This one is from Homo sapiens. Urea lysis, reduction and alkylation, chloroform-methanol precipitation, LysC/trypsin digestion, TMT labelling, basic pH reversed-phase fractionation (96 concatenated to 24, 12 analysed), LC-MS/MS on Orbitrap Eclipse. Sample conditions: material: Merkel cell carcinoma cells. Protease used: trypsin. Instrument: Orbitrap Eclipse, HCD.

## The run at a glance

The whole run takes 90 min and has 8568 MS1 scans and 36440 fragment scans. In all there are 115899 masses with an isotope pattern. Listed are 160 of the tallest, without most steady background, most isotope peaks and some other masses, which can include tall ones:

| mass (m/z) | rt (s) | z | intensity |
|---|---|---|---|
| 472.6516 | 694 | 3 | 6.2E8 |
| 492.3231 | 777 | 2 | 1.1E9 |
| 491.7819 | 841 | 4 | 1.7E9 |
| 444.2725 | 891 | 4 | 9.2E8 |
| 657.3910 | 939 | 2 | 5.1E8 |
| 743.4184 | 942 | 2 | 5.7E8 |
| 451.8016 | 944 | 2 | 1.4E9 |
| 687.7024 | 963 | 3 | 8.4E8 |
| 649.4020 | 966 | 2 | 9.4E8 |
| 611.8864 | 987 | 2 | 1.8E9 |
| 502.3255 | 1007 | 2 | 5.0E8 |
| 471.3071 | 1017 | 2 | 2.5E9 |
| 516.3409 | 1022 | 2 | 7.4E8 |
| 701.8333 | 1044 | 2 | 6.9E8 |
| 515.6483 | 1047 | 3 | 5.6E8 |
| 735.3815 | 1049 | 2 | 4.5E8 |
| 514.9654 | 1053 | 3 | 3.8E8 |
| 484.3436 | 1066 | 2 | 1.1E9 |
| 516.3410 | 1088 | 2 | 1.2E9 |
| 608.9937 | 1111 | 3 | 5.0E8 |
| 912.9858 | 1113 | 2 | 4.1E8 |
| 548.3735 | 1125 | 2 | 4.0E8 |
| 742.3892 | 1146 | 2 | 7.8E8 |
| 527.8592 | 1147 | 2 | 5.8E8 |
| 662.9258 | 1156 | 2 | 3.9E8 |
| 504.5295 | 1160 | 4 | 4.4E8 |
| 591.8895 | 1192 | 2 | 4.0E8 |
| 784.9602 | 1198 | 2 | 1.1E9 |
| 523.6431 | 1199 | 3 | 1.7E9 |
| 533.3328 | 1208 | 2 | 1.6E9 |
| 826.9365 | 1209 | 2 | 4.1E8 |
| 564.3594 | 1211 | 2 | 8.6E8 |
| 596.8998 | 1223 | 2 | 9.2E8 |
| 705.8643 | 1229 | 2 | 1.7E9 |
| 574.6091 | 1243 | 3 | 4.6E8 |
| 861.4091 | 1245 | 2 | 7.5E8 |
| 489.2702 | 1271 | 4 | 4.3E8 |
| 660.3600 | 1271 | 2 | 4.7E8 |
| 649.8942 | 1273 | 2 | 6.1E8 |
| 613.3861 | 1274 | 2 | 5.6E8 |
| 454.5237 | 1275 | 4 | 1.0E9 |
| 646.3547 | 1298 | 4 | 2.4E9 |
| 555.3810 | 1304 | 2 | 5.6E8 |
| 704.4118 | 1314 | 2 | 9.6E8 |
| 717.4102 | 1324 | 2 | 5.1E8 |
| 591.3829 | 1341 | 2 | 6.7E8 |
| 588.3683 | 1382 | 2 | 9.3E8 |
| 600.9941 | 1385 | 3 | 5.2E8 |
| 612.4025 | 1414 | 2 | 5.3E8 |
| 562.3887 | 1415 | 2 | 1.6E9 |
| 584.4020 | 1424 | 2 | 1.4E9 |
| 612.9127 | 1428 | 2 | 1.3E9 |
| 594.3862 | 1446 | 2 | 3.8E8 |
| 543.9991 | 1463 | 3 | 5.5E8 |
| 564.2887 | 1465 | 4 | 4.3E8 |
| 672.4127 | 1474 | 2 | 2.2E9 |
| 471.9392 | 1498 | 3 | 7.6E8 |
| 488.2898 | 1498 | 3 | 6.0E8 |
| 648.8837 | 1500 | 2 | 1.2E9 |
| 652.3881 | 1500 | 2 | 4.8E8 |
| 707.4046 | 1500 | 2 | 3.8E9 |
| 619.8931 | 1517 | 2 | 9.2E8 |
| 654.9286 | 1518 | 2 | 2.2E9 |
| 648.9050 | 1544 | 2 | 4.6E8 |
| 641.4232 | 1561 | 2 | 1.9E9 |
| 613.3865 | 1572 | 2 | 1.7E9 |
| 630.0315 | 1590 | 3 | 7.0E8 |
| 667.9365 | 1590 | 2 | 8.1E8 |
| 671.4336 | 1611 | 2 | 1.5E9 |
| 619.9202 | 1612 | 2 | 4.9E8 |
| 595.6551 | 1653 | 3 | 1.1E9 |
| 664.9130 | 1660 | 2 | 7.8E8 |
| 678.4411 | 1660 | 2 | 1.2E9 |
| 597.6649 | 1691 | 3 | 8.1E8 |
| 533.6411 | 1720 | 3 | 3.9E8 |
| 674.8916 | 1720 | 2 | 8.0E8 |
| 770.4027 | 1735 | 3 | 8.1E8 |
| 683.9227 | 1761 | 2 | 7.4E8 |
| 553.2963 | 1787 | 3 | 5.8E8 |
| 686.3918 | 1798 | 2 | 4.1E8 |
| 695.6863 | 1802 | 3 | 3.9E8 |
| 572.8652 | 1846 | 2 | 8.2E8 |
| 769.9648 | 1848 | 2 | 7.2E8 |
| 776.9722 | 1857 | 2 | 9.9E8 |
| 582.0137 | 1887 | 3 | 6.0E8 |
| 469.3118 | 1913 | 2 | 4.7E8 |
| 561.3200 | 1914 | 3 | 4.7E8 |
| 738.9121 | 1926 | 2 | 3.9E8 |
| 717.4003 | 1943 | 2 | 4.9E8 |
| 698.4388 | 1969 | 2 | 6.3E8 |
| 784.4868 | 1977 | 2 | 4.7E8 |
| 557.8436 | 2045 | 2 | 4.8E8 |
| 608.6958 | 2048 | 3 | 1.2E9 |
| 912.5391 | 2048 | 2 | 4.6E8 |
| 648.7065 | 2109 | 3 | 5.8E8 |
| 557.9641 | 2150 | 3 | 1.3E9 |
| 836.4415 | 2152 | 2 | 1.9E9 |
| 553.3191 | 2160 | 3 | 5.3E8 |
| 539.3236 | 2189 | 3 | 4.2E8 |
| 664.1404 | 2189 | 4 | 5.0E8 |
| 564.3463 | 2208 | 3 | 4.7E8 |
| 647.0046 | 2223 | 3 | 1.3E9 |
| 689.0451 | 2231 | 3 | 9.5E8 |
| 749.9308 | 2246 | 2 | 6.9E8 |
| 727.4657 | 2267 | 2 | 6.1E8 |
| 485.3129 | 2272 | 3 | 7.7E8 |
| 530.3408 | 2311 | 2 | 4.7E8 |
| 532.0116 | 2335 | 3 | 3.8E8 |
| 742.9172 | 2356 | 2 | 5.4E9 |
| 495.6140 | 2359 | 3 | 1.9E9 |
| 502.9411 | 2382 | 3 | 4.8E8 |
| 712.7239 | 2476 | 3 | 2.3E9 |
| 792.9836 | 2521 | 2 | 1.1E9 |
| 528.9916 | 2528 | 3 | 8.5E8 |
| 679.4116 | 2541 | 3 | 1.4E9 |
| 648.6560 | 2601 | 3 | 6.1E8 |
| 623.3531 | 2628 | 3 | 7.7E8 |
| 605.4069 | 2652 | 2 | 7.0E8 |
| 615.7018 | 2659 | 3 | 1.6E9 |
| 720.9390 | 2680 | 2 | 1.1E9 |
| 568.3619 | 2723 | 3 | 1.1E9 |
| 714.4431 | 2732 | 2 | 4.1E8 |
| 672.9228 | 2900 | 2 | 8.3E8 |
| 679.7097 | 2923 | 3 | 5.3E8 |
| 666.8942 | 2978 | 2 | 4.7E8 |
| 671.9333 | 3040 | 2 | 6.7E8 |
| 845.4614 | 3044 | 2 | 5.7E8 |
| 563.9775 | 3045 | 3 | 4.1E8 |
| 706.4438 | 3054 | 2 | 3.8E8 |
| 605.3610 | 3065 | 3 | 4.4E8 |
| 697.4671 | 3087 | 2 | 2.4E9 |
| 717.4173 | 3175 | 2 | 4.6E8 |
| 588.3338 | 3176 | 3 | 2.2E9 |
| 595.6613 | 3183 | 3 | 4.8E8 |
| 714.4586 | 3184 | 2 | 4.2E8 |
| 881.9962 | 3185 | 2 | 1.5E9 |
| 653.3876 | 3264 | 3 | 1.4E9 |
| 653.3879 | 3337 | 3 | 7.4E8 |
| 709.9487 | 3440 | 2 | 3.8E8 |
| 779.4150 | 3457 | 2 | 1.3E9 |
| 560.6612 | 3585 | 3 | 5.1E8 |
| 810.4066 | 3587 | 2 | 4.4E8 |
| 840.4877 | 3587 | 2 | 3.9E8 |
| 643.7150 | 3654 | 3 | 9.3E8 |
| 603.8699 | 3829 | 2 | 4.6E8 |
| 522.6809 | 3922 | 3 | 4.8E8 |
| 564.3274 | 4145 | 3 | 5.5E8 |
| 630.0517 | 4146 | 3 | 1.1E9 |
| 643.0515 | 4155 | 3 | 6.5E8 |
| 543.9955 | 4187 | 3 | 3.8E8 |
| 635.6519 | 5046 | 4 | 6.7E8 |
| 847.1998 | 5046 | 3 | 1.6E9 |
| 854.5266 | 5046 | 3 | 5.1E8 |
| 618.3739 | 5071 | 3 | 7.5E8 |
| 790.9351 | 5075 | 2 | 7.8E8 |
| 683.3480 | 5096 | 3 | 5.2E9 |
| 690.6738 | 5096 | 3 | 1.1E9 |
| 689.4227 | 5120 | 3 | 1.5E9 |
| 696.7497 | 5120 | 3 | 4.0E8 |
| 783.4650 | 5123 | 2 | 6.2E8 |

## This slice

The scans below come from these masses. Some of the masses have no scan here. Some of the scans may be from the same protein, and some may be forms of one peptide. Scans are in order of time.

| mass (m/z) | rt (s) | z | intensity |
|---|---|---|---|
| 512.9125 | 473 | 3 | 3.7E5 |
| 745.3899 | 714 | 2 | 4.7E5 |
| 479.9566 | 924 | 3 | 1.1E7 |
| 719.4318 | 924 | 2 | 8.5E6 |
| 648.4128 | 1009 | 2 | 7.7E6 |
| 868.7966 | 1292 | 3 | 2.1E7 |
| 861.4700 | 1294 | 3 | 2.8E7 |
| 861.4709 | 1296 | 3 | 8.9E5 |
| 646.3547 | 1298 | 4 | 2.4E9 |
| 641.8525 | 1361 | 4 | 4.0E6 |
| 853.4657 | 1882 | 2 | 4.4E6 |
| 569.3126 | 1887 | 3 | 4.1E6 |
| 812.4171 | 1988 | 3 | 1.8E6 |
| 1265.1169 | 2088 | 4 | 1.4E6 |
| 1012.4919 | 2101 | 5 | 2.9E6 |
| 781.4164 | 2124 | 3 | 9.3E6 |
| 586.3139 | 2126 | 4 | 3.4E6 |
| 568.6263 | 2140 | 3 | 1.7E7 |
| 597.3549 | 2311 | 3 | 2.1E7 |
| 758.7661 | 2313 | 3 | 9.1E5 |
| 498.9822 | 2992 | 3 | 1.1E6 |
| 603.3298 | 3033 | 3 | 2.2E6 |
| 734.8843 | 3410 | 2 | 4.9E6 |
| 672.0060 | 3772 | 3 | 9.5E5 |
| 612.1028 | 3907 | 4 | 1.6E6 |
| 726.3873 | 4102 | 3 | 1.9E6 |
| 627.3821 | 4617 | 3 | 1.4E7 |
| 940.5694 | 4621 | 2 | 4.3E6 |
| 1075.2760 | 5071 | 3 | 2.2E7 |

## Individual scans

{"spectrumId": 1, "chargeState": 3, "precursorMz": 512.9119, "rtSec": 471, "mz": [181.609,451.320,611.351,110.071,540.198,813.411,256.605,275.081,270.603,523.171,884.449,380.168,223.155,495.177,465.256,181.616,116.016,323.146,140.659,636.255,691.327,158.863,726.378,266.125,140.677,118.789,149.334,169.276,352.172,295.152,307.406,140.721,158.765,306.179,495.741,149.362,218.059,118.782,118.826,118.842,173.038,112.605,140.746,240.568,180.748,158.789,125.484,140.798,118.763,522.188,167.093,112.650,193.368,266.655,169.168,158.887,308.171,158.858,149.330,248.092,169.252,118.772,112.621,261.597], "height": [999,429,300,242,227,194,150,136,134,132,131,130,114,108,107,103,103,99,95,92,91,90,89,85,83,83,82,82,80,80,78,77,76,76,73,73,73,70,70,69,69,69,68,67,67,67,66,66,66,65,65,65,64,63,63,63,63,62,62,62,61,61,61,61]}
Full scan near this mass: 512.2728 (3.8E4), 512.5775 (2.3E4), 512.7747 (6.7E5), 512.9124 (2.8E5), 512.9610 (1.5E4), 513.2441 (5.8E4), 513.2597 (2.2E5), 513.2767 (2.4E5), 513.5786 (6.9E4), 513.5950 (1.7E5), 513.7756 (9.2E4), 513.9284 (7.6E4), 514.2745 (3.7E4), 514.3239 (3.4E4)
Hits:
#1 C(+57.02)GGAGHIASDC(+57.02)K(+304.21) (prob. 99%)
Source protein: Splicing factor 1 (SF1, Q15637)
Peaks accounted for: 110.071 immonium H; 218.059 b2; 261.597 b6-H2O 2+; 266.125 int. AGH; 270.603 b6 2+; 275.081 b3; 306.179 y2 2+; 308.171 int. GHI; 323.146 int. GAGH; 451.320 y1; 522.188 b6-H2O; 540.198 b6; 611.351 y2; 726.378 y3; 813.411 y4; 884.449 y5

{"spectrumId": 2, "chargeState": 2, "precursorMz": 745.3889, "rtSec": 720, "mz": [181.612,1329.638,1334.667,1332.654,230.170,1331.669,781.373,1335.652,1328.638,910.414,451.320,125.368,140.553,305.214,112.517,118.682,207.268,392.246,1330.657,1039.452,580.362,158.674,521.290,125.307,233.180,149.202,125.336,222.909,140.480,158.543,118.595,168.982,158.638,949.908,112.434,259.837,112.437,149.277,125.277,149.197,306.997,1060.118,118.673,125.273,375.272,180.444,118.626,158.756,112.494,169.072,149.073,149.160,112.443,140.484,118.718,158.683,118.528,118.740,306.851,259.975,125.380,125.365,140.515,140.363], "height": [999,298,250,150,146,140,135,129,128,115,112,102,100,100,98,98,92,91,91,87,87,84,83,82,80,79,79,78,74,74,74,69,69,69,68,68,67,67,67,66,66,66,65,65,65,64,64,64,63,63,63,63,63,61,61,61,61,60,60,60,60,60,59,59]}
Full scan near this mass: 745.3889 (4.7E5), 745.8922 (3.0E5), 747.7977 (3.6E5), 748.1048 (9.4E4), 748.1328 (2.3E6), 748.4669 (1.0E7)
Hits:
#1 (+304.21)-SEMEEEK(+304.21) (prob. 90%)
Source protein: Patatin-like phospholipase domain-containing protein 6 (PNPLA6, Q8IY17) (or a close relative)
Peaks accounted for: 305.214 tag ion; 392.246 b1; 451.320 y1; 521.290 b2; 580.362 y2; 781.373 b4; 910.414 b5; 1039.452 b6

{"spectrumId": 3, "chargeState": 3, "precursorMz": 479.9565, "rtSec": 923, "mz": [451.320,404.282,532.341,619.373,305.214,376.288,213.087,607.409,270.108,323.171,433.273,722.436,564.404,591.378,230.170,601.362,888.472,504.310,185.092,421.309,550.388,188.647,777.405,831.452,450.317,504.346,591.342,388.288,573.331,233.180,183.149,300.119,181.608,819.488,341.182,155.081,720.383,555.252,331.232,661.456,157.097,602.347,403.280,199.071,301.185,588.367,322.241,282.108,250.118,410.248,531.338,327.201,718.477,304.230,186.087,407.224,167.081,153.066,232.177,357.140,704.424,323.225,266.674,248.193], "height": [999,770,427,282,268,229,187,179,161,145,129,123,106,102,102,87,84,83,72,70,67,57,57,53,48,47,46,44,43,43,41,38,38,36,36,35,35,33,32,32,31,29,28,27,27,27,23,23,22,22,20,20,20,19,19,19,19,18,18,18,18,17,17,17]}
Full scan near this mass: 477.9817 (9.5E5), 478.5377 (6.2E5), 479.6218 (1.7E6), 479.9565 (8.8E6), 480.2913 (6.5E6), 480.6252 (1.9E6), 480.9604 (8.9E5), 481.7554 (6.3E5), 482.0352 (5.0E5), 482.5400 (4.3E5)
Hits:
#1 (+304.21)-VQSPDGVK(+304.21) (prob. 99%)
Source protein: Nuclear protein localization protein 4 homolog (NPLOC4, Q8TAT6)
Peaks accounted for: 157.097 int. GV; 167.081 int. SP-H2O; 185.092 int. SP; 213.087 int. PD; 270.108 int. PDG; 282.108 int. SPD-H2O; 300.119 int. SPD; 305.214 tag ion; 357.140 int. SPDG; 376.288 a1; 404.282 b1; 410.248 y5 2+; 451.320 y1; 504.346 a2; 532.341 b2; 550.388 y2; 591.378 a3; 601.362 b3-H2O; 602.347 b3-NH3; 607.409 y3; 619.373 b3; 704.424 y4-H2O; 722.436 y4; 819.488 y5; 831.452 b5; 888.472 b6

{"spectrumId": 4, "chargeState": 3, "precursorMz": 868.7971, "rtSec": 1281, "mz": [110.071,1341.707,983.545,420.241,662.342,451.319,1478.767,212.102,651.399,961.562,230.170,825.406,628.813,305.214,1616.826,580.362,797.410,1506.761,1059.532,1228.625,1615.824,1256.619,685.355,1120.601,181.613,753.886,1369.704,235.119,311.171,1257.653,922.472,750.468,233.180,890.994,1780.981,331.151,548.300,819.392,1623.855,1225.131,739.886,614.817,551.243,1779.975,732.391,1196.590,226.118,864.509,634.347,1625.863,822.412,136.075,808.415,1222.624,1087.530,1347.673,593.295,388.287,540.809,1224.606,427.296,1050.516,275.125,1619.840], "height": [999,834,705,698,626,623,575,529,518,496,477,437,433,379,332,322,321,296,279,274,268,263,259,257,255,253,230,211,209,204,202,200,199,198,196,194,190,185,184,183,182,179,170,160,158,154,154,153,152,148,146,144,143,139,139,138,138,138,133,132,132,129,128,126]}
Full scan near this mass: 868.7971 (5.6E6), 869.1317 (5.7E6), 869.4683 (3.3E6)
Hits: unidentified

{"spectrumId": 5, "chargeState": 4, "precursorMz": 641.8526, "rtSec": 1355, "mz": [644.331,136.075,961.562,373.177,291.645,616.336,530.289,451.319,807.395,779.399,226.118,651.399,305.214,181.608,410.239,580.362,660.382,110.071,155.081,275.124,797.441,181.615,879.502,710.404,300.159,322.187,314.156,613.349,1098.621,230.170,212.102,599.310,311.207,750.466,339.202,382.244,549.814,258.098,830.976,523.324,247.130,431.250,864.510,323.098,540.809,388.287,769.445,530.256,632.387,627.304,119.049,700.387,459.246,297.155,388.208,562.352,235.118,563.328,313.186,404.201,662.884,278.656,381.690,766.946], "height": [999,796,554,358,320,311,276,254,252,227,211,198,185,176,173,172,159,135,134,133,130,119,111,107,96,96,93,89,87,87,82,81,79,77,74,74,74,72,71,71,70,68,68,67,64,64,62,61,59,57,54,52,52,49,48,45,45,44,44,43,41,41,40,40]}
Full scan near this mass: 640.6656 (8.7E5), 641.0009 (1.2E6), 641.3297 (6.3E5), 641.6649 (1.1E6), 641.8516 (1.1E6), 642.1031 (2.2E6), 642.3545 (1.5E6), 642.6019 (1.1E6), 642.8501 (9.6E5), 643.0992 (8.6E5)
Hits:
#1 (+304.21)-D(-18.01)QNYPGAIAIHHPNVAEK(+304.21) (prob. 90%)
Source protein: Protease 1 (P15636, Achromobacter lyticus), a common contaminant
Peaks accounted for: 110.071 immonium H; 136.075 immonium Y; 155.081 int. PG; 212.102 int. PN; 226.118 int. PGA; 235.118 int. HP; 247.130 int. HH-CO; 275.124 int. HH; 305.214 tag ion; 313.186 int. GAIA; 322.187 int. AIH; 339.202 int. PGAI; 388.208 int. IHH; 410.239 int. PGAIA; 451.319 y1; 459.246 int. AIHH; 523.324 int. PGAIAI; 530.289 b2; 540.809 y7-H2O 2+; 549.814 y7 2+; 562.352 y2-H2O; 580.362 y2; 616.336 a3; 627.304 b3-NH3; 644.331 b3; 651.399 y3; 710.404 y10 2+; 750.466 y4; 766.946 y11 2+; 779.399 a4; 807.395 b4; 830.976 y13 2+; 864.510 y5; 879.502 y14 2+; 961.562 y6; 1098.621 y7

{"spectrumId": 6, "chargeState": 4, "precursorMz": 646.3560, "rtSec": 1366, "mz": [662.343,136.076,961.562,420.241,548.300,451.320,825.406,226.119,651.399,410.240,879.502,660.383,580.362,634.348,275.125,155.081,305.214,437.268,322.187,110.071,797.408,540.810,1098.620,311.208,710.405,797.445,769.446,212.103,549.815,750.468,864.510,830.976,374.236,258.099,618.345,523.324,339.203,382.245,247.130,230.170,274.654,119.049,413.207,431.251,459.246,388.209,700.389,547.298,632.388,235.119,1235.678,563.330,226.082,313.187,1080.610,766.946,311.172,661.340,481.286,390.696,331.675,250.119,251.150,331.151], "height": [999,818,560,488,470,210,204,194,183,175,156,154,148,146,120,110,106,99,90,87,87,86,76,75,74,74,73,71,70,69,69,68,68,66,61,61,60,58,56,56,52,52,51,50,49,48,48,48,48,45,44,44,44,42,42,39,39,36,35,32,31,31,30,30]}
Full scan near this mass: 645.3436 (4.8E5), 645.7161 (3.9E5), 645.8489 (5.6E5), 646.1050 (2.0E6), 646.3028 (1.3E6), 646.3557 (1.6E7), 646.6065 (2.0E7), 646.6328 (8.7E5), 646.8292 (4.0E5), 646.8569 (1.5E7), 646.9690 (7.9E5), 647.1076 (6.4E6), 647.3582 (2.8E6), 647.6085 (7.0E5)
Relative to scan 5, the neutral mass is about 18.01 Da heavier. Shared peaks include that scan's y5, y6, y7, y7 2+, y10 2+, y11 2+, y13 2+ and y14 2+. Shifted by that mass: that scan's b2 to 548.300, b3 to 662.343, b4 to 825.406.
Hits:
#1 (+304.21)-DQNYPGAIAIHHPNVAEK(+304.21) (prob. 99%)
Source protein: Protease 1 (P15636, Achromobacter lyticus), a common contaminant
Peaks accounted for: 110.071 immonium H; 136.076 immonium Y; 155.081 int. PG; 212.103 int. PN; 226.119 int. PGA; 235.119 int. HP; 247.130 int. HH-CO; 251.150 int. IH; 275.125 int. HH; 305.214 tag ion; 311.172 int. PNV; 313.187 int. GAIA; 322.187 int. AIH; 339.203 int. PGAI; 388.209 int. IHH; 410.240 int. PGAIA; 420.241 b1; 451.320 y1; 459.246 int. AIHH; 481.286 y6 2+; 523.324 int. PGAIAI; 540.810 y7-H2O 2+; 548.300 b2; 549.815 y7 2+; 563.330 y2-NH3; 580.362 y2; 618.345 y8 2+; 634.348 a3; 651.399 y3; 662.343 b3; 710.405 y10 2+; 750.468 y4; 766.946 y11 2+; 797.408 a4; 825.406 b4; 830.976 y13 2+; 864.510 y5; 879.502 y14 2+; 961.562 y6; 1080.610 y7-H2O; 1098.620 y7; 1235.678 y8

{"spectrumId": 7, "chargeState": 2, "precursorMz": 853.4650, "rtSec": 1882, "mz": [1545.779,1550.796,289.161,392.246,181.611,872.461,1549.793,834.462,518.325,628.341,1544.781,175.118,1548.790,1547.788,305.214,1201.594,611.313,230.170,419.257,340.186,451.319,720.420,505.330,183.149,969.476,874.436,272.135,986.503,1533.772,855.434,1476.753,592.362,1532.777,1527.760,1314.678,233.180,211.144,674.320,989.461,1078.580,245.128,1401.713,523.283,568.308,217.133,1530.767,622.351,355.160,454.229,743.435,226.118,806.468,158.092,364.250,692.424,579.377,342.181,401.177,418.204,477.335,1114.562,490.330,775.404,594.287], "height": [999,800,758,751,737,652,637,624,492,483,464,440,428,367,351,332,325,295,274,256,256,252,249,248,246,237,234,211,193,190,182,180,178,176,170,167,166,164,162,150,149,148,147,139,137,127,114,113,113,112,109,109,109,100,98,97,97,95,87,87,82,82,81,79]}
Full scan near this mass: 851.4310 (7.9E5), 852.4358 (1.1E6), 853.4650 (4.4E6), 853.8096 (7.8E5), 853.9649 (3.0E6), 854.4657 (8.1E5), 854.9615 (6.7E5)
Hits:
#1 (+304.21)-SISQNPFPIENR (prob. 99%)
Source protein: Nuclear protein localization protein 4 homolog (NPLOC4, Q8TAT6)
Peaks accounted for: 158.092 y1-NH3; 175.118 y1; 183.149 int. PI-CO; 211.144 int. PI; 217.133 int. PF-CO; 245.128 int. PF; 272.135 y2-NH3; 289.161 y2; 305.214 tag ion; 340.186 int. PIE; 342.181 int. PFP; 364.250 a1; 392.246 b1; 401.177 y3-NH3; 418.204 y3; 454.229 int. PIEN; 477.335 a2; 505.330 b2; 592.362 b3; 611.313 y5-NH3; 628.341 y5; 692.424 a4; 720.420 b4; 775.404 y6; 806.468 a5; 834.462 b5; 855.434 y7-NH3; 872.461 y7; 969.476 y8-NH3; 986.503 y8; 1078.580 b7; 1114.562 y9; 1201.594 y10; 1314.678 y11

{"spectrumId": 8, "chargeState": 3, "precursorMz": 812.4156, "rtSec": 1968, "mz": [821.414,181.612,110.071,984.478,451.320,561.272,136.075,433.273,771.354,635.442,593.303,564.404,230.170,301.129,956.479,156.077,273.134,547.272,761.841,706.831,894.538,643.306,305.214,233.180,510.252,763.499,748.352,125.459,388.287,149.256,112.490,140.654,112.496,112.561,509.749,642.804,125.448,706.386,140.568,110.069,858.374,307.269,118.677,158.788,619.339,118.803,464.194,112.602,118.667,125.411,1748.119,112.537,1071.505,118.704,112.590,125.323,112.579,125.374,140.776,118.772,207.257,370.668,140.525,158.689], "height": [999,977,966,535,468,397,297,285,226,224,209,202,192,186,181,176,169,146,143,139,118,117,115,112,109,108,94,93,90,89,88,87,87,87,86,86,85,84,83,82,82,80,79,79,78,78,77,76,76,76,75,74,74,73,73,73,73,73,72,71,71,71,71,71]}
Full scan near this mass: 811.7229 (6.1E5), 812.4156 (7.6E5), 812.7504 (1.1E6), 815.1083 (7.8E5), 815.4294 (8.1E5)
Hits:
#1 (+304.21)-QC(+57.02)LDYHYQEMQALK(+304.21) (prob. 99%)
Source protein: E1A-binding protein p400 (EP400, Q96L91)
Peaks accounted for: 110.071 immonium H; 136.075 immonium Y; 273.134 int. YH-CO; 301.129 int. YH; 305.214 tag ion; 433.273 b1; 451.320 y1; 464.194 int. YHY; 561.272 b6 2+; 564.404 y2; 593.303 b2; 635.442 y3; 642.804 b7 2+; 643.306 b7 2+ isotope; 706.386 b3; 706.831 b8 2+; 763.499 y4; 771.354 b9 2+; 821.414 b4; 894.538 y5; 956.479 a5; 984.478 b5

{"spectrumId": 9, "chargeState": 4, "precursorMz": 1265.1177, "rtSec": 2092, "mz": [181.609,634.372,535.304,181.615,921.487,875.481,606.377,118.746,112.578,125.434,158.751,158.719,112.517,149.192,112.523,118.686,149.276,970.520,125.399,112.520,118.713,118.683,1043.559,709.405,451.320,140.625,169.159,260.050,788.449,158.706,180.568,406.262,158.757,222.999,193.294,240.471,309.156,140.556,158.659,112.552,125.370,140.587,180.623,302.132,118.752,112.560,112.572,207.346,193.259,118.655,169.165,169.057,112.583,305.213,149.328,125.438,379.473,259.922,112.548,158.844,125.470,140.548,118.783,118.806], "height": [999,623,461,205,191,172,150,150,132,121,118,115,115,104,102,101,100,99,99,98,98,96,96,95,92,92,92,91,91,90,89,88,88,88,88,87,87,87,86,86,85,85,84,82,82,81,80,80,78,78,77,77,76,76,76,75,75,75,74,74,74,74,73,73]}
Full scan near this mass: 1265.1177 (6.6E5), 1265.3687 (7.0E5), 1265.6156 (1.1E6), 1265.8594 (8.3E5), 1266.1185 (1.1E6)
Hits:
#1 (+304.21)-TEVPGSPAGTEGNC(+57.02)QEATGPSTVDTQNEPLDMK(+304.21)EPDEEK(+304.21) (prob. 60%)
Source protein: Leucine-rich repeat flightless-interacting protein 1 (LRRFIP1, Q32MZ4), if the peptide is right
Peaks accounted for: 305.213 tag ion; 406.262 b1; 451.320 y1; 535.304 b2; 606.377 a3; 634.372 b3; 709.405 y3; 788.449 b5; 875.481 b6; 921.487 y5

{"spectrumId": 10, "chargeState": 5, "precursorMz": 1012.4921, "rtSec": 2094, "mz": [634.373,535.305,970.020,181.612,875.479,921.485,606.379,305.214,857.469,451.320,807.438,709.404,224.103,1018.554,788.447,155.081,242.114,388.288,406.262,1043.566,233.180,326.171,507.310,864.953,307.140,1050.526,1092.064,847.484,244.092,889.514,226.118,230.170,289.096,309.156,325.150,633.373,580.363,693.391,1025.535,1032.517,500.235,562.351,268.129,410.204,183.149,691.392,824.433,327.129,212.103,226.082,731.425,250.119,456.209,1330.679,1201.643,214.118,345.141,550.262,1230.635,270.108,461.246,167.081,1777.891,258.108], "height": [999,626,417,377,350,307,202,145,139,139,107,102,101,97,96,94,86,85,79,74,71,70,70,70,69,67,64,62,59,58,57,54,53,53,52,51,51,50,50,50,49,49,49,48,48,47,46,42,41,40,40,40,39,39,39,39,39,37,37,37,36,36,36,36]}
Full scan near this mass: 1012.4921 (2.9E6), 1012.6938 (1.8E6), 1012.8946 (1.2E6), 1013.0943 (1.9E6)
Hits:
#1 (+304.21)-TEVPGSPAGTEGNC(+57.02)QEATGPSTVDTQNEPLDMK(+304.21)EPDEEK(+304.21) with an M+1 precursor (prob. 70%)
#2 (+304.21)-TEVPGSPAGTEGNC(+57.02)QEATGPSTVDTQN(+0.98)EPLDMK(+304.21)EPDEEK(+304.21) (prob. 10%)
#3 (+304.21)-TEVPGSPAGTEGN(+0.98)C(+57.02)QEATGPSTVDTQNEPLDMK(+304.21)EPDEEK(+304.21) (prob. 5%)
Either deamidation, or the instrument picked a heavier isotope.
Source protein: Leucine-rich repeat flightless-interacting protein 1 (LRRFIP1, Q32MZ4)
Fragments explained for the leading candidate: 155.081 int. PG; 224.103 int. PGS-H2O; 226.082 int. NE-H2O; 226.118 int. PAG; 242.114 int. PGS; 244.092 int. NE; 258.108 int. QE; 289.096 int. C(+57.02)Q; 305.214 tag ion; 326.171 int. EVP; 327.129 int. DTQ-H2O; 345.141 int. DTQ; 406.262 b1; 410.204 int. PGSPA; 451.320 y1; 456.209 int. PAGTE; 461.246 y5 2+; 500.235 int. PSTVD; 507.310 a2; 535.305 b2; 562.351 y2-H2O; 580.363 y2; 606.379 a3; 634.373 b3; 691.392 y3-H2O; 693.391 int. MK(+304.21)E; 709.404 y3; 731.425 b4; 788.447 b5; 807.438 y8 2+; 824.433 y4; 847.484 a6; 857.469 b6-H2O; 864.953 y9 2+; 875.479 b6; 889.514 int. PLDMK(+304.21); 921.485 y5; 970.020 y11 2+; 1018.554 int. PLDMK(+304.21)E; 1025.535 y12-H2O 2+; 1032.517 y6-H2O; 1043.566 b8; 1050.526 y6; 1201.643 b10; 1330.679 b11

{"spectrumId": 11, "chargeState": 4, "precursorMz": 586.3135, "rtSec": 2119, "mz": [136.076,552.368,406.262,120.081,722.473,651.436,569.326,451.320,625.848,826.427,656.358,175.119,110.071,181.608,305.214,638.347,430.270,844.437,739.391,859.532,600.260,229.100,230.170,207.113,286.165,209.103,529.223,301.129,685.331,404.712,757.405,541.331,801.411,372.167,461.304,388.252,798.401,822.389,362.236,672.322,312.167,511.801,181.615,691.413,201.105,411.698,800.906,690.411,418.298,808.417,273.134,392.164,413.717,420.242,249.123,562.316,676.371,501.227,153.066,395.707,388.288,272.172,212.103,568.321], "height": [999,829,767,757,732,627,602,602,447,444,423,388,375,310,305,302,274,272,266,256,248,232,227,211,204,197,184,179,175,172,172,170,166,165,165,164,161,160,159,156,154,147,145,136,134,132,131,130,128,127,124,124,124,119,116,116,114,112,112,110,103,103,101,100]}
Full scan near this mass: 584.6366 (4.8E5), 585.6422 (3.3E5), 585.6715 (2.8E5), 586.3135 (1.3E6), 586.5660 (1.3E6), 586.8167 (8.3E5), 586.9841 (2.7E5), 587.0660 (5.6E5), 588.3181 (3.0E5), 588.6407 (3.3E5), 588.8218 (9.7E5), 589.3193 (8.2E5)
Hits:
#1 (+304.21)-TYSTSFTPMYHAVTK(+304.21) (prob. 99%)
Source protein: Glutathione reductase, mitochondrial (GSR, P00390)
Peaks accounted for: 110.071 immonium H; 120.081 immonium F; 136.076 immonium Y; 201.105 int. PM-CO; 209.103 int. HA; 229.100 int. PM; 249.123 int. FT; 273.134 int. YH-CO; 301.129 int. YH; 305.214 tag ion; 372.167 int. YHA; 392.164 int. PMY; 406.262 b1; 430.270 y5 2+; 451.320 y1; 511.801 y6 2+; 529.223 int. PMYH; 541.331 a2; 552.368 y2; 568.321 y7-H2O 2+; 569.326 b2; 600.260 int. PMYHA; 625.848 y8 2+; 638.347 b3-H2O; 651.436 y3; 656.358 b3; 676.371 y9 2+; 722.473 y4; 739.391 b4-H2O; 757.405 b4; 826.427 b5-H2O; 844.437 b5; 859.532 y5

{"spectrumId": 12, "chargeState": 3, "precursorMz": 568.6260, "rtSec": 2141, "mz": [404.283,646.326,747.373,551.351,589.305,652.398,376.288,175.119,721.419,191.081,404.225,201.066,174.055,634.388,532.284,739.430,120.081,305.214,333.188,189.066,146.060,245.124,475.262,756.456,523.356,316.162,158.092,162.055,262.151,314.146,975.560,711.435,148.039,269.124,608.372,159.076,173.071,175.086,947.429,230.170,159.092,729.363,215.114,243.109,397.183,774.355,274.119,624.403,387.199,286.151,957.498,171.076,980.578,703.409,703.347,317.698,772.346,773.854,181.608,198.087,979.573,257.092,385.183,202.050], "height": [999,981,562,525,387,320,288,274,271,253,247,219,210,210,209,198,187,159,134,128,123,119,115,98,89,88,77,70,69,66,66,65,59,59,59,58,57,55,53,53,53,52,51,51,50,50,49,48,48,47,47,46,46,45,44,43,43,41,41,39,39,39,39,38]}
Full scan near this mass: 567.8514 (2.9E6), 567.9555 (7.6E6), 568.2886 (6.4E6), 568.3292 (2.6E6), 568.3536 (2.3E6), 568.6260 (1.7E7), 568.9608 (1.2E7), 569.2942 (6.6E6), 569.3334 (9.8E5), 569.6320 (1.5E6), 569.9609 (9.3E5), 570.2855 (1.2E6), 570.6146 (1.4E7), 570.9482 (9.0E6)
Hits:
#1 (+304.21)-VFTSW(+31.99)TGGGAAASR (prob. 90%)
Source protein: Protease 1 (P15636, Achromobacter lyticus), a common contaminant
Peaks accounted for: 120.081 immonium F; 158.092 y1-NH3; 159.076 int. TG; 159.092 immonium W; 175.119 y1; 243.109 int. GGGA; 245.124 y2-NH3; 262.151 y2; 286.151 y7-H2O 2+; 305.214 tag ion; 316.162 y3-NH3; 333.188 y3; 376.288 a1; 387.199 y4-NH3; 404.225 y4; 404.283 b1; 475.262 y5; 523.356 a2; 532.284 y6; 551.351 b2; 589.305 y7; 624.403 a3; 634.388 b3-H2O; 646.326 y8; 652.398 b3; 711.435 a4; 721.419 b4-H2O; 729.363 y9-H2O; 739.430 b4; 747.373 y9; 947.429 y10-H2O; 957.498 b5

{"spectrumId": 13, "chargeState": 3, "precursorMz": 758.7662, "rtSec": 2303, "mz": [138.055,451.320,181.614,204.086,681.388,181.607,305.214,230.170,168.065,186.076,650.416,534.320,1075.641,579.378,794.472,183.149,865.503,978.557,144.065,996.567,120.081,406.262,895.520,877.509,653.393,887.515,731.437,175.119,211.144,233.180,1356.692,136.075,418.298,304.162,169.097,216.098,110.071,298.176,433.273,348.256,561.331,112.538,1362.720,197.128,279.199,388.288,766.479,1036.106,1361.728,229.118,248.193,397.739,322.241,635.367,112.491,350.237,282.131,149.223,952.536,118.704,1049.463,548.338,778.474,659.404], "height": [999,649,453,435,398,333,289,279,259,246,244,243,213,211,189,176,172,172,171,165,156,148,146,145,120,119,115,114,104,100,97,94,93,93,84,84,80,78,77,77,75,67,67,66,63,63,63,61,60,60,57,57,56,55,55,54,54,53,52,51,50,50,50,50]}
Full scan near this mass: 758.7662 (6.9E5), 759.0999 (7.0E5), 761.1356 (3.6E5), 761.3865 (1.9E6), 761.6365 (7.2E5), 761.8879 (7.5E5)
Hits:
#1 (+304.21)-TQFLTTPISQAQK(+304.21) + O-linked sugar of composition HexNAc1 (+203.079 Da) (site open) (prob. 90%)
Source protein: E1A-binding protein p400 (EP400, Q96L91)
Peaks accounted for: 120.081 immonium F; 138.055 HexNAc fragment oxonium; 144.065 HexNAc fragment oxonium; 168.065 HexNAc-2H2O oxonium; 183.149 int. PI-CO; 186.076 HexNAc-H2O oxonium; 204.086 HexNAc oxonium; 211.144 int. PI; 216.098 int. SQ; 298.176 int. PIS; 305.214 tag ion; 406.262 b1; 451.320 y1; 534.320 b2; 579.378 y2; 650.416 y3; 653.393 a3; 681.388 b3; 766.479 a4; 778.474 y4; 794.472 b4; 865.503 y5; 877.509 b5-H2O; 895.520 b5; 978.557 b6-H2O; 996.567 b6; 1036.106 Y0 2+; 1075.641 y7

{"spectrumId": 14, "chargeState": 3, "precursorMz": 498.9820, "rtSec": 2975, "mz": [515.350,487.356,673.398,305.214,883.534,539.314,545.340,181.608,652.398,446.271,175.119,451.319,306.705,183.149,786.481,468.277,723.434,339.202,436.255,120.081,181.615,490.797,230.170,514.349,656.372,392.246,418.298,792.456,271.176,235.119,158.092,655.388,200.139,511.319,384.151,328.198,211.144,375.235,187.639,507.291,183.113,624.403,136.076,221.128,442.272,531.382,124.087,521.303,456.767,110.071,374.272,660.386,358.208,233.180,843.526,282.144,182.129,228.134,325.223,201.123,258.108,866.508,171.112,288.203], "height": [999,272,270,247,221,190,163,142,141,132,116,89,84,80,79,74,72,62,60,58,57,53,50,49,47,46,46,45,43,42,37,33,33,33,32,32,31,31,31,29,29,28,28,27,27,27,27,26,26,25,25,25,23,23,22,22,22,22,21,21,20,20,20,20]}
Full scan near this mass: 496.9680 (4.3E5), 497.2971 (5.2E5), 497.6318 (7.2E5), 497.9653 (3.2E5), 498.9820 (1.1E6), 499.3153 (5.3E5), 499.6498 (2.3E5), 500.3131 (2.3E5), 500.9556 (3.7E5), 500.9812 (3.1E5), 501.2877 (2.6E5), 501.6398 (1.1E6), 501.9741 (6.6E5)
Hits:
#1 (+304.21)-PLPPIQVASLR (prob. 99%)
Source protein: E1A-binding protein p400 (EP400, Q96L91)
Peaks accounted for: 158.092 y1-NH3; 171.112 int. VA; 175.119 y1; 183.113 int. SL-H2O; 183.149 int. LP-CO; 200.139 int. QV-CO; 201.123 int. SL; 211.144 int. LP; 228.134 int. QV; 271.176 y2-NH3; 288.203 y2; 305.214 tag ion; 328.198 y6-H2O 2+; 339.202 int. PIQ; 358.208 y3-NH3; 374.272 a1; 375.235 y3; 436.255 int. PPIQ; 442.272 y8 2+; 446.271 y4; 487.356 a2; 490.797 y9 2+; 515.350 b2; 545.340 y5; 655.388 y6-H2O; 656.372 y6-NH3; 673.398 y6; 786.481 y7; 866.508 y8-NH3; 883.534 y8

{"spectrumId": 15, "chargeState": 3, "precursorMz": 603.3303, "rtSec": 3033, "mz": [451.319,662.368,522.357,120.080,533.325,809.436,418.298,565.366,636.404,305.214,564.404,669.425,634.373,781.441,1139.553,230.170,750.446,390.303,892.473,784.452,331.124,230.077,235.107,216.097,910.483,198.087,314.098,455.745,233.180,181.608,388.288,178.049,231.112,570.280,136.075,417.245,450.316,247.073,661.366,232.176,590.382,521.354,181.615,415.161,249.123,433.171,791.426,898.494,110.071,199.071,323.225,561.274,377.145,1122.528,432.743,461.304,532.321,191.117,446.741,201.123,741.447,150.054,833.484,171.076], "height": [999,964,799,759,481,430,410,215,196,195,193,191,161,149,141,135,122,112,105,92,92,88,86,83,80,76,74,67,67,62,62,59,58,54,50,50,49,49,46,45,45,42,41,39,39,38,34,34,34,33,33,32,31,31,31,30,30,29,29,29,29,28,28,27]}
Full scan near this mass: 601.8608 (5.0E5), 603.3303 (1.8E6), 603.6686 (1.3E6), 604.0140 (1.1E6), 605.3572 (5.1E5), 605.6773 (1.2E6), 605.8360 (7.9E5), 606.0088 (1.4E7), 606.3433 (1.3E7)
Hits:
#1 (+304.21)-LDEFTNDFAK(+304.21) (prob. 99%)
Source protein: E3 ubiquitin-protein ligase RBBP6 (RBBP6, Q7Z6E9)
Peaks accounted for: 120.080 immonium F; 198.087 int. TN-H2O; 216.097 int. TN; 230.077 int. ND; 231.112 int. FT-H2O; 249.123 int. FT; 305.214 tag ion; 331.124 int. TND; 377.145 int. NDF; 390.303 a1; 418.298 b1; 451.319 y1; 522.357 y2; 533.325 b2; 634.373 a3; 662.368 b3; 669.425 y3; 781.441 a4; 784.452 y4; 791.426 b4-H2O; 809.436 b4; 892.473 b5-H2O; 898.494 y5; 910.483 b5; 1122.528 b7-NH3; 1139.553 b7

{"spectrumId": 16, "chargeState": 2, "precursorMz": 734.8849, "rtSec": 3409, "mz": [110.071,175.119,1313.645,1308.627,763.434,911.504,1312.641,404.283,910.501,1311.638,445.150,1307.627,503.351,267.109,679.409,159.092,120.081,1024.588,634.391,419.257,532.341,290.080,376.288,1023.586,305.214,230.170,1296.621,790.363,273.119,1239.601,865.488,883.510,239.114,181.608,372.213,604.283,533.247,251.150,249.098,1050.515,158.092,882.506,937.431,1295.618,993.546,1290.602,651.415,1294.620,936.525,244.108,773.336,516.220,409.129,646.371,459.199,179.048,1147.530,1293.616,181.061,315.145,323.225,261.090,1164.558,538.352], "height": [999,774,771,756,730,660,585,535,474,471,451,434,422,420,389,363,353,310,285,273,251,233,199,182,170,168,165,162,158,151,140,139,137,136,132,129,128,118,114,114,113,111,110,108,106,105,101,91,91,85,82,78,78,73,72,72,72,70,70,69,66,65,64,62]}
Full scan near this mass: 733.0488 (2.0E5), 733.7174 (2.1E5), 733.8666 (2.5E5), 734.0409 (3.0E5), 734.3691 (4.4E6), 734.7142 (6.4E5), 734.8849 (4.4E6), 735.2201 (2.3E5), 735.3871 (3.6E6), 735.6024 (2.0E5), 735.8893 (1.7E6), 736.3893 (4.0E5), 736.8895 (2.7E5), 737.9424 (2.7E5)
Hits:
#1 (+304.21)-NLFWAGWDR (prob. 99%)
Source protein: Protease 1 (P15636, Achromobacter lyticus), a common contaminant
Peaks accounted for: 120.081 immonium F; 158.092 y1-NH3; 159.092 immonium W; 175.119 y1; 273.119 y2-NH3; 305.214 tag ion; 315.145 int. WAG; 419.257 b1; 459.199 y3-NH3; 516.220 y4-NH3; 532.341 b2; 533.247 y4; 604.283 y5; 651.415 a3; 679.409 b3; 773.336 y6-NH3; 790.363 y6; 865.488 b4; 936.525 b5; 937.431 y7; 993.546 b6; 1050.515 y8

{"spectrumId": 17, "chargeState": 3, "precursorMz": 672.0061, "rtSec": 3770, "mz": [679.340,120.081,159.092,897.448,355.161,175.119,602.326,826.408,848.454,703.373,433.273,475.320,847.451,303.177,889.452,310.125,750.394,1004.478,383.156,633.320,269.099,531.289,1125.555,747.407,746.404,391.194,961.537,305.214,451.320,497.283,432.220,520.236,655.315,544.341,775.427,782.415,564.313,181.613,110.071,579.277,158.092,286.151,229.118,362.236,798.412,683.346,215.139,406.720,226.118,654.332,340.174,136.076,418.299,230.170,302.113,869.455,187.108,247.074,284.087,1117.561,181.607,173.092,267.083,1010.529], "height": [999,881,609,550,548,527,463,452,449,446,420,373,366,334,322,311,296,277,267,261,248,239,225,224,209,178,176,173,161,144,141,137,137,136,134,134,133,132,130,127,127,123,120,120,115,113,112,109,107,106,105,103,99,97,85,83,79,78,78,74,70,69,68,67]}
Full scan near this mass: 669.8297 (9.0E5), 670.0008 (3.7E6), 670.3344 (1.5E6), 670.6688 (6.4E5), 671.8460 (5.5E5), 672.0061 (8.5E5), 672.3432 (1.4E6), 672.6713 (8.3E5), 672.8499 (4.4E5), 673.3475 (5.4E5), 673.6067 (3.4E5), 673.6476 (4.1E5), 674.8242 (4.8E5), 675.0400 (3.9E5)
Hits:
#1 (+304.21)-QMDFAIDWTAVEAGR (prob. 99%)
Source protein: Patatin-like phospholipase domain-containing protein 6 (PNPLA6, Q8IY17)
Peaks accounted for: 120.081 immonium F; 158.092 y1-NH3; 159.092 immonium W; 173.092 int. TA; 175.119 y1; 229.118 int. ID; 247.074 int. MD; 286.151 y3-NH3; 302.113 int. DW; 303.177 y3; 305.214 tag ion; 432.220 y4; 433.273 b1; 531.289 y5; 564.313 b2; 602.326 y6; 679.340 b3; 703.373 y7; 798.412 a4; 826.408 b4; 869.455 a5; 889.452 y8; 897.448 b5; 1004.478 y9; 1010.529 b6; 1117.561 y10; 1125.555 b7

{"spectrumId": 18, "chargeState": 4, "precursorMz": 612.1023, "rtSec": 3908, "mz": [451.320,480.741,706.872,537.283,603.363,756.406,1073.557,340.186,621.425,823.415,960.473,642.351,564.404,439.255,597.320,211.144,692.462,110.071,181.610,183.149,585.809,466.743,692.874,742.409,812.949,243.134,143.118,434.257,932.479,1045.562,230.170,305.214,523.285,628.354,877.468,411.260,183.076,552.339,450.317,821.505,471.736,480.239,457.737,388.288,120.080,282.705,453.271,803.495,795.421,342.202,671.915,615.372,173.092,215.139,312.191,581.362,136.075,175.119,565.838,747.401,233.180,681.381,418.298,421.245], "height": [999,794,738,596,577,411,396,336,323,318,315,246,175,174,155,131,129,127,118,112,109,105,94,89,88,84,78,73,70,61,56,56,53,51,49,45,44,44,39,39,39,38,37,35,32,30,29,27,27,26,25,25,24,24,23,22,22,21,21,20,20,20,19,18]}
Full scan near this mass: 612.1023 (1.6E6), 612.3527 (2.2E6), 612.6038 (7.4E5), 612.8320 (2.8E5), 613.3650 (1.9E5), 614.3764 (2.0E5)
Hits:
#1 (+304.21)-EYPEHLPLEVLEAGIK(+304.21) (prob. 99%)
Source protein: DIS3-like exonuclease 1 (DIS3L, Q8TF46)
Peaks accounted for: 110.071 immonium H; 136.075 immonium Y; 183.149 int. LP-CO; 211.144 int. LP; 215.139 int. LE-CO; 243.134 int. LE; 282.705 y2 2+; 305.214 tag ion; 340.186 int. PLE; 342.202 int. LEV; 411.260 y5 2+; 434.257 b1; 439.255 int. PLEV; 451.320 y1; 453.271 int. LPLE; 471.736 b5-H2O 2+; 480.741 b5 2+; 537.283 b6 2+; 552.339 int. PLEVL; 564.404 y2; 585.809 b7 2+; 597.320 b2; 621.425 y3; 642.351 b8 2+; 681.381 int. PLEVLE; 692.462 y4; 706.872 b9 2+; 747.401 b10-H2O 2+; 756.406 b10 2+; 795.421 a4; 803.495 y5-H2O; 812.949 b11 2+; 821.505 y5; 823.415 b4; 877.468 b12 2+; 932.479 a5; 960.473 b5; 1045.562 a6; 1073.557 b6

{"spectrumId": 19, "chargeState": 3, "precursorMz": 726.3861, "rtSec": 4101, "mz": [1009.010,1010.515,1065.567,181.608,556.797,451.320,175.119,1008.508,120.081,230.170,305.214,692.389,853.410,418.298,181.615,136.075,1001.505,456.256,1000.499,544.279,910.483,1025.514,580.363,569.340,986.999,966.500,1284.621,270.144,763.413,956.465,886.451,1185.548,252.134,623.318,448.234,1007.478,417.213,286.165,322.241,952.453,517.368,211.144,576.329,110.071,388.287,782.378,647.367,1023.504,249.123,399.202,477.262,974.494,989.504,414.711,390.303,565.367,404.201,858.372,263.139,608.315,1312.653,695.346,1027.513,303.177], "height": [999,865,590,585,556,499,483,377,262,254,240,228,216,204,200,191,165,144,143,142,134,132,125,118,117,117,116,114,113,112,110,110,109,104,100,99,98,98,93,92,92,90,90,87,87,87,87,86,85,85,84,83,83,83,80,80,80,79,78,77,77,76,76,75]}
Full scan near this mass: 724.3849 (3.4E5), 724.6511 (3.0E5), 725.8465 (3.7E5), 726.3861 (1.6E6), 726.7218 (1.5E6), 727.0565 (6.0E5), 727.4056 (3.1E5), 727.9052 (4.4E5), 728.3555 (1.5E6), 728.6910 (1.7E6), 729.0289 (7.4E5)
Hits:
#1 (+304.21)-TTANLAVDVIASSFGQTR plus a sodium ion in place of a proton (+21.982 Da), site not determined (prob. 90%)
Source protein: Arginase-2, mitochondrial (ARG2, P78540)
Peaks accounted for: 120.081 immonium F; 175.119 y1; 305.214 tag ion; 608.315 y5; 692.389 b4; 695.346 y6; 782.378 y7; 853.410 y8; 886.451 y17 2+; 966.500 y9; 1065.567 y10; 1185.548 y11-NH3; 1284.621 y12-NH3

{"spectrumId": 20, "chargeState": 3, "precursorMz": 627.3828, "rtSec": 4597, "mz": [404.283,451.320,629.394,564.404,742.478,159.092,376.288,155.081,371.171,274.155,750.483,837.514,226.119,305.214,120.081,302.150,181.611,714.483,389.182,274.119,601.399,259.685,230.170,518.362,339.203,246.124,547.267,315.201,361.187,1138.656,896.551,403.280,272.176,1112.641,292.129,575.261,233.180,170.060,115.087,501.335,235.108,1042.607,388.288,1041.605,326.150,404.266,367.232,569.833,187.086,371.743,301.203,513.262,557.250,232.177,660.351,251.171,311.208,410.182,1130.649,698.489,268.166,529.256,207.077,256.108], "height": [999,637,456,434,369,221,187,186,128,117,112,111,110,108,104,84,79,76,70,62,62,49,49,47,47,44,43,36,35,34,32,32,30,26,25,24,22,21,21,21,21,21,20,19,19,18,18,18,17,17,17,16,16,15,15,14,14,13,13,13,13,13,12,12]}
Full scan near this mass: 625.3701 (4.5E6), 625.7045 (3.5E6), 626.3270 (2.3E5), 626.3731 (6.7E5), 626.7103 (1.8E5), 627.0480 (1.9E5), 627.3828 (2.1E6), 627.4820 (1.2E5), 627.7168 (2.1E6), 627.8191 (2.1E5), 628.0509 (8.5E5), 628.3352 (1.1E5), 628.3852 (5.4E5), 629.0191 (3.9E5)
Hits:
#1 (+304.21)-VPQLPGFSWIK(+304.21) (prob. 99%)
Source protein: Arginase-2, mitochondrial (ARG2, P78540)
Peaks accounted for: 120.081 immonium F; 155.081 int. PG; 159.092 immonium W; 226.119 int. PQ; 235.108 int. FS; 246.124 int. SW-CO; 256.108 int. SW-H2O; 268.166 int. LPG; 274.119 int. SW; 292.129 int. GFS; 302.150 int. PGF; 305.214 tag ion; 339.203 int. PQL; 367.232 y3-NH3 2+; 376.288 a1; 389.182 int. PGFS; 404.283 b1; 451.320 y1; 501.335 b2; 564.404 y2; 569.833 y7 2+; 575.261 int. PGFSW; 601.399 a3; 629.394 b3; 714.483 a4; 742.478 b4; 750.483 y3; 837.514 y4; 896.551 b6; 1041.605 y6; 1042.607 y6 isotope; 1112.641 b8-H2O; 1130.649 b8; 1138.656 y7

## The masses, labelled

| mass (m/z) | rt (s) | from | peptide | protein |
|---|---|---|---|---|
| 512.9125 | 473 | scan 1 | C(+57.02)GGAGHIASDC(+57.02)K(+304.21) | SF1 |
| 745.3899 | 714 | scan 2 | (+304.21)-SEMEEEK(+304.21) | PNPLA6 (or a close relative) |
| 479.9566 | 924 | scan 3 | (+304.21)-VQSPDGVK(+304.21) | NPLOC4 |
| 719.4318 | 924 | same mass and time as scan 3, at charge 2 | (+304.21)-VQSPDGVK(+304.21) | NPLOC4 |
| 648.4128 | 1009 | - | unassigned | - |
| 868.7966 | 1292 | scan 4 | unassigned | - |
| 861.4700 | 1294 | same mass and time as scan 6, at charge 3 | (+304.21)-DQNYPGAIAIHHPNVAEK(+304.21) | Protease 1 (P15636) of Achromobacter lyticus, a contaminant |
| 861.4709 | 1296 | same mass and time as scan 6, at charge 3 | (+304.21)-DQNYPGAIAIHHPNVAEK(+304.21) | Protease 1 (P15636) of Achromobacter lyticus, a contaminant |
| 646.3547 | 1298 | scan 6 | (+304.21)-DQNYPGAIAIHHPNVAEK(+304.21) | Protease 1 (P15636) of Achromobacter lyticus, a contaminant |
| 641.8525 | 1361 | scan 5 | (+304.21)-D(-18.01)QNYPGAIAIHHPNVAEK(+304.21) | Protease 1 (P15636) of Achromobacter lyticus, a contaminant |
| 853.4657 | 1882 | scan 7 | (+304.21)-SISQNPFPIENR | NPLOC4 |
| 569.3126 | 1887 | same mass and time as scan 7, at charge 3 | (+304.21)-SISQNPFPIENR | NPLOC4 |
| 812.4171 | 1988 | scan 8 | (+304.21)-QC(+57.02)LDYHYQEMQALK(+304.21) | EP400 |
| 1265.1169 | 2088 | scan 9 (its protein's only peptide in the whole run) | (+304.21)-TEVPGSPAGTEGNC(+57.02)QEATGPSTVDTQNEPLDMK(+304.21)EPDEEK(+304.21) (uncertain) | LRRFIP1, if the peptide is right (rests on one peptide) |
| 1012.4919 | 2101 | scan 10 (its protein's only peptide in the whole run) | (+304.21)-TEVPGSPAGTEGNC(+57.02)QEATGPSTVDTQNEPLDMK(+304.21)EPDEEK(+304.21) with an M+1 precursor (uncertain) | LRRFIP1 (rests on one peptide) |
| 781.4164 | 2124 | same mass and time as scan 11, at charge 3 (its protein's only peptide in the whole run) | (+304.21)-TYSTSFTPMYHAVTK(+304.21) | GSR (rests on one peptide) |
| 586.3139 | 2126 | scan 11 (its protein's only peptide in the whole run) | (+304.21)-TYSTSFTPMYHAVTK(+304.21) | GSR (rests on one peptide) |
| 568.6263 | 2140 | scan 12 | (+304.21)-VFTSW(+31.99)TGGGAAASR | Protease 1 (P15636) of Achromobacter lyticus, a contaminant |
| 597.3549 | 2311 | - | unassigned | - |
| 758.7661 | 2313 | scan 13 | (+304.21)-TQFLTTPISQAQK(+304.21), carrying O-linked sugar of composition HexNAc1 (+203.079 Da) at an undetermined site | EP400 |
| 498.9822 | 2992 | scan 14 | (+304.21)-PLPPIQVASLR | EP400 |
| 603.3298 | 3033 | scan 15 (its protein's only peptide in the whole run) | (+304.21)-LDEFTNDFAK(+304.21) | RBBP6 (rests on one peptide) |
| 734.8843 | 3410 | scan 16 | (+304.21)-NLFWAGWDR | Protease 1 (P15636) of Achromobacter lyticus, a contaminant |
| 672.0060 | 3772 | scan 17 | (+304.21)-QMDFAIDWTAVEAGR | PNPLA6 |
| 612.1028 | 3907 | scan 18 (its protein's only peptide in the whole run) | (+304.21)-EYPEHLPLEVLEAGIK(+304.21) | DIS3L (rests on one peptide) |
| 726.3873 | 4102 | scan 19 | (+304.21)-TTANLAVDVIASSFGQTR plus a sodium ion in place of a proton (+21.982 Da), site not determined | ARG2 |
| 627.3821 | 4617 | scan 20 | (+304.21)-VPQLPGFSWIK(+304.21) | ARG2 |
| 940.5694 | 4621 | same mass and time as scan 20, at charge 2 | (+304.21)-VPQLPGFSWIK(+304.21) | ARG2 |
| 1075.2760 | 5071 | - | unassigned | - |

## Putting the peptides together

- Scans 2 and 17: 2 peptides of Patatin-like phospholipase domain-containing protein 6 (PNPLA6, Q8IY17). These scans cover residues 640-654 and 1349-1355 of its 1375 residues. 1 of the peptides could also come from a close relative.
- Scans 3 and 7: 2 peptides of Nuclear protein localization protein 4 homolog (NPLOC4, Q8TAT6). These scans cover residues 9-16 and 465-476 of its 608 residues.
- Scans 5, 6, 12 and 16: 3 peptides of Protease 1 (P15636, Achromobacter lyticus), a common contaminant. These scans cover residues 333-341, 343-360 and 435-448 of its 653 residues.
- Scans 8, 13 and 14: 3 peptides of E1A-binding protein p400 (EP400, Q96L91). These scans cover residues 367-380, 2508-2518 and 3019-3031 of its 3159 residues.
- Scans 19 and 20: 2 peptides of Arginase-2, mitochondrial (ARG2, P78540). These scans cover residues 175-185 and 310-327 of its 354 residues.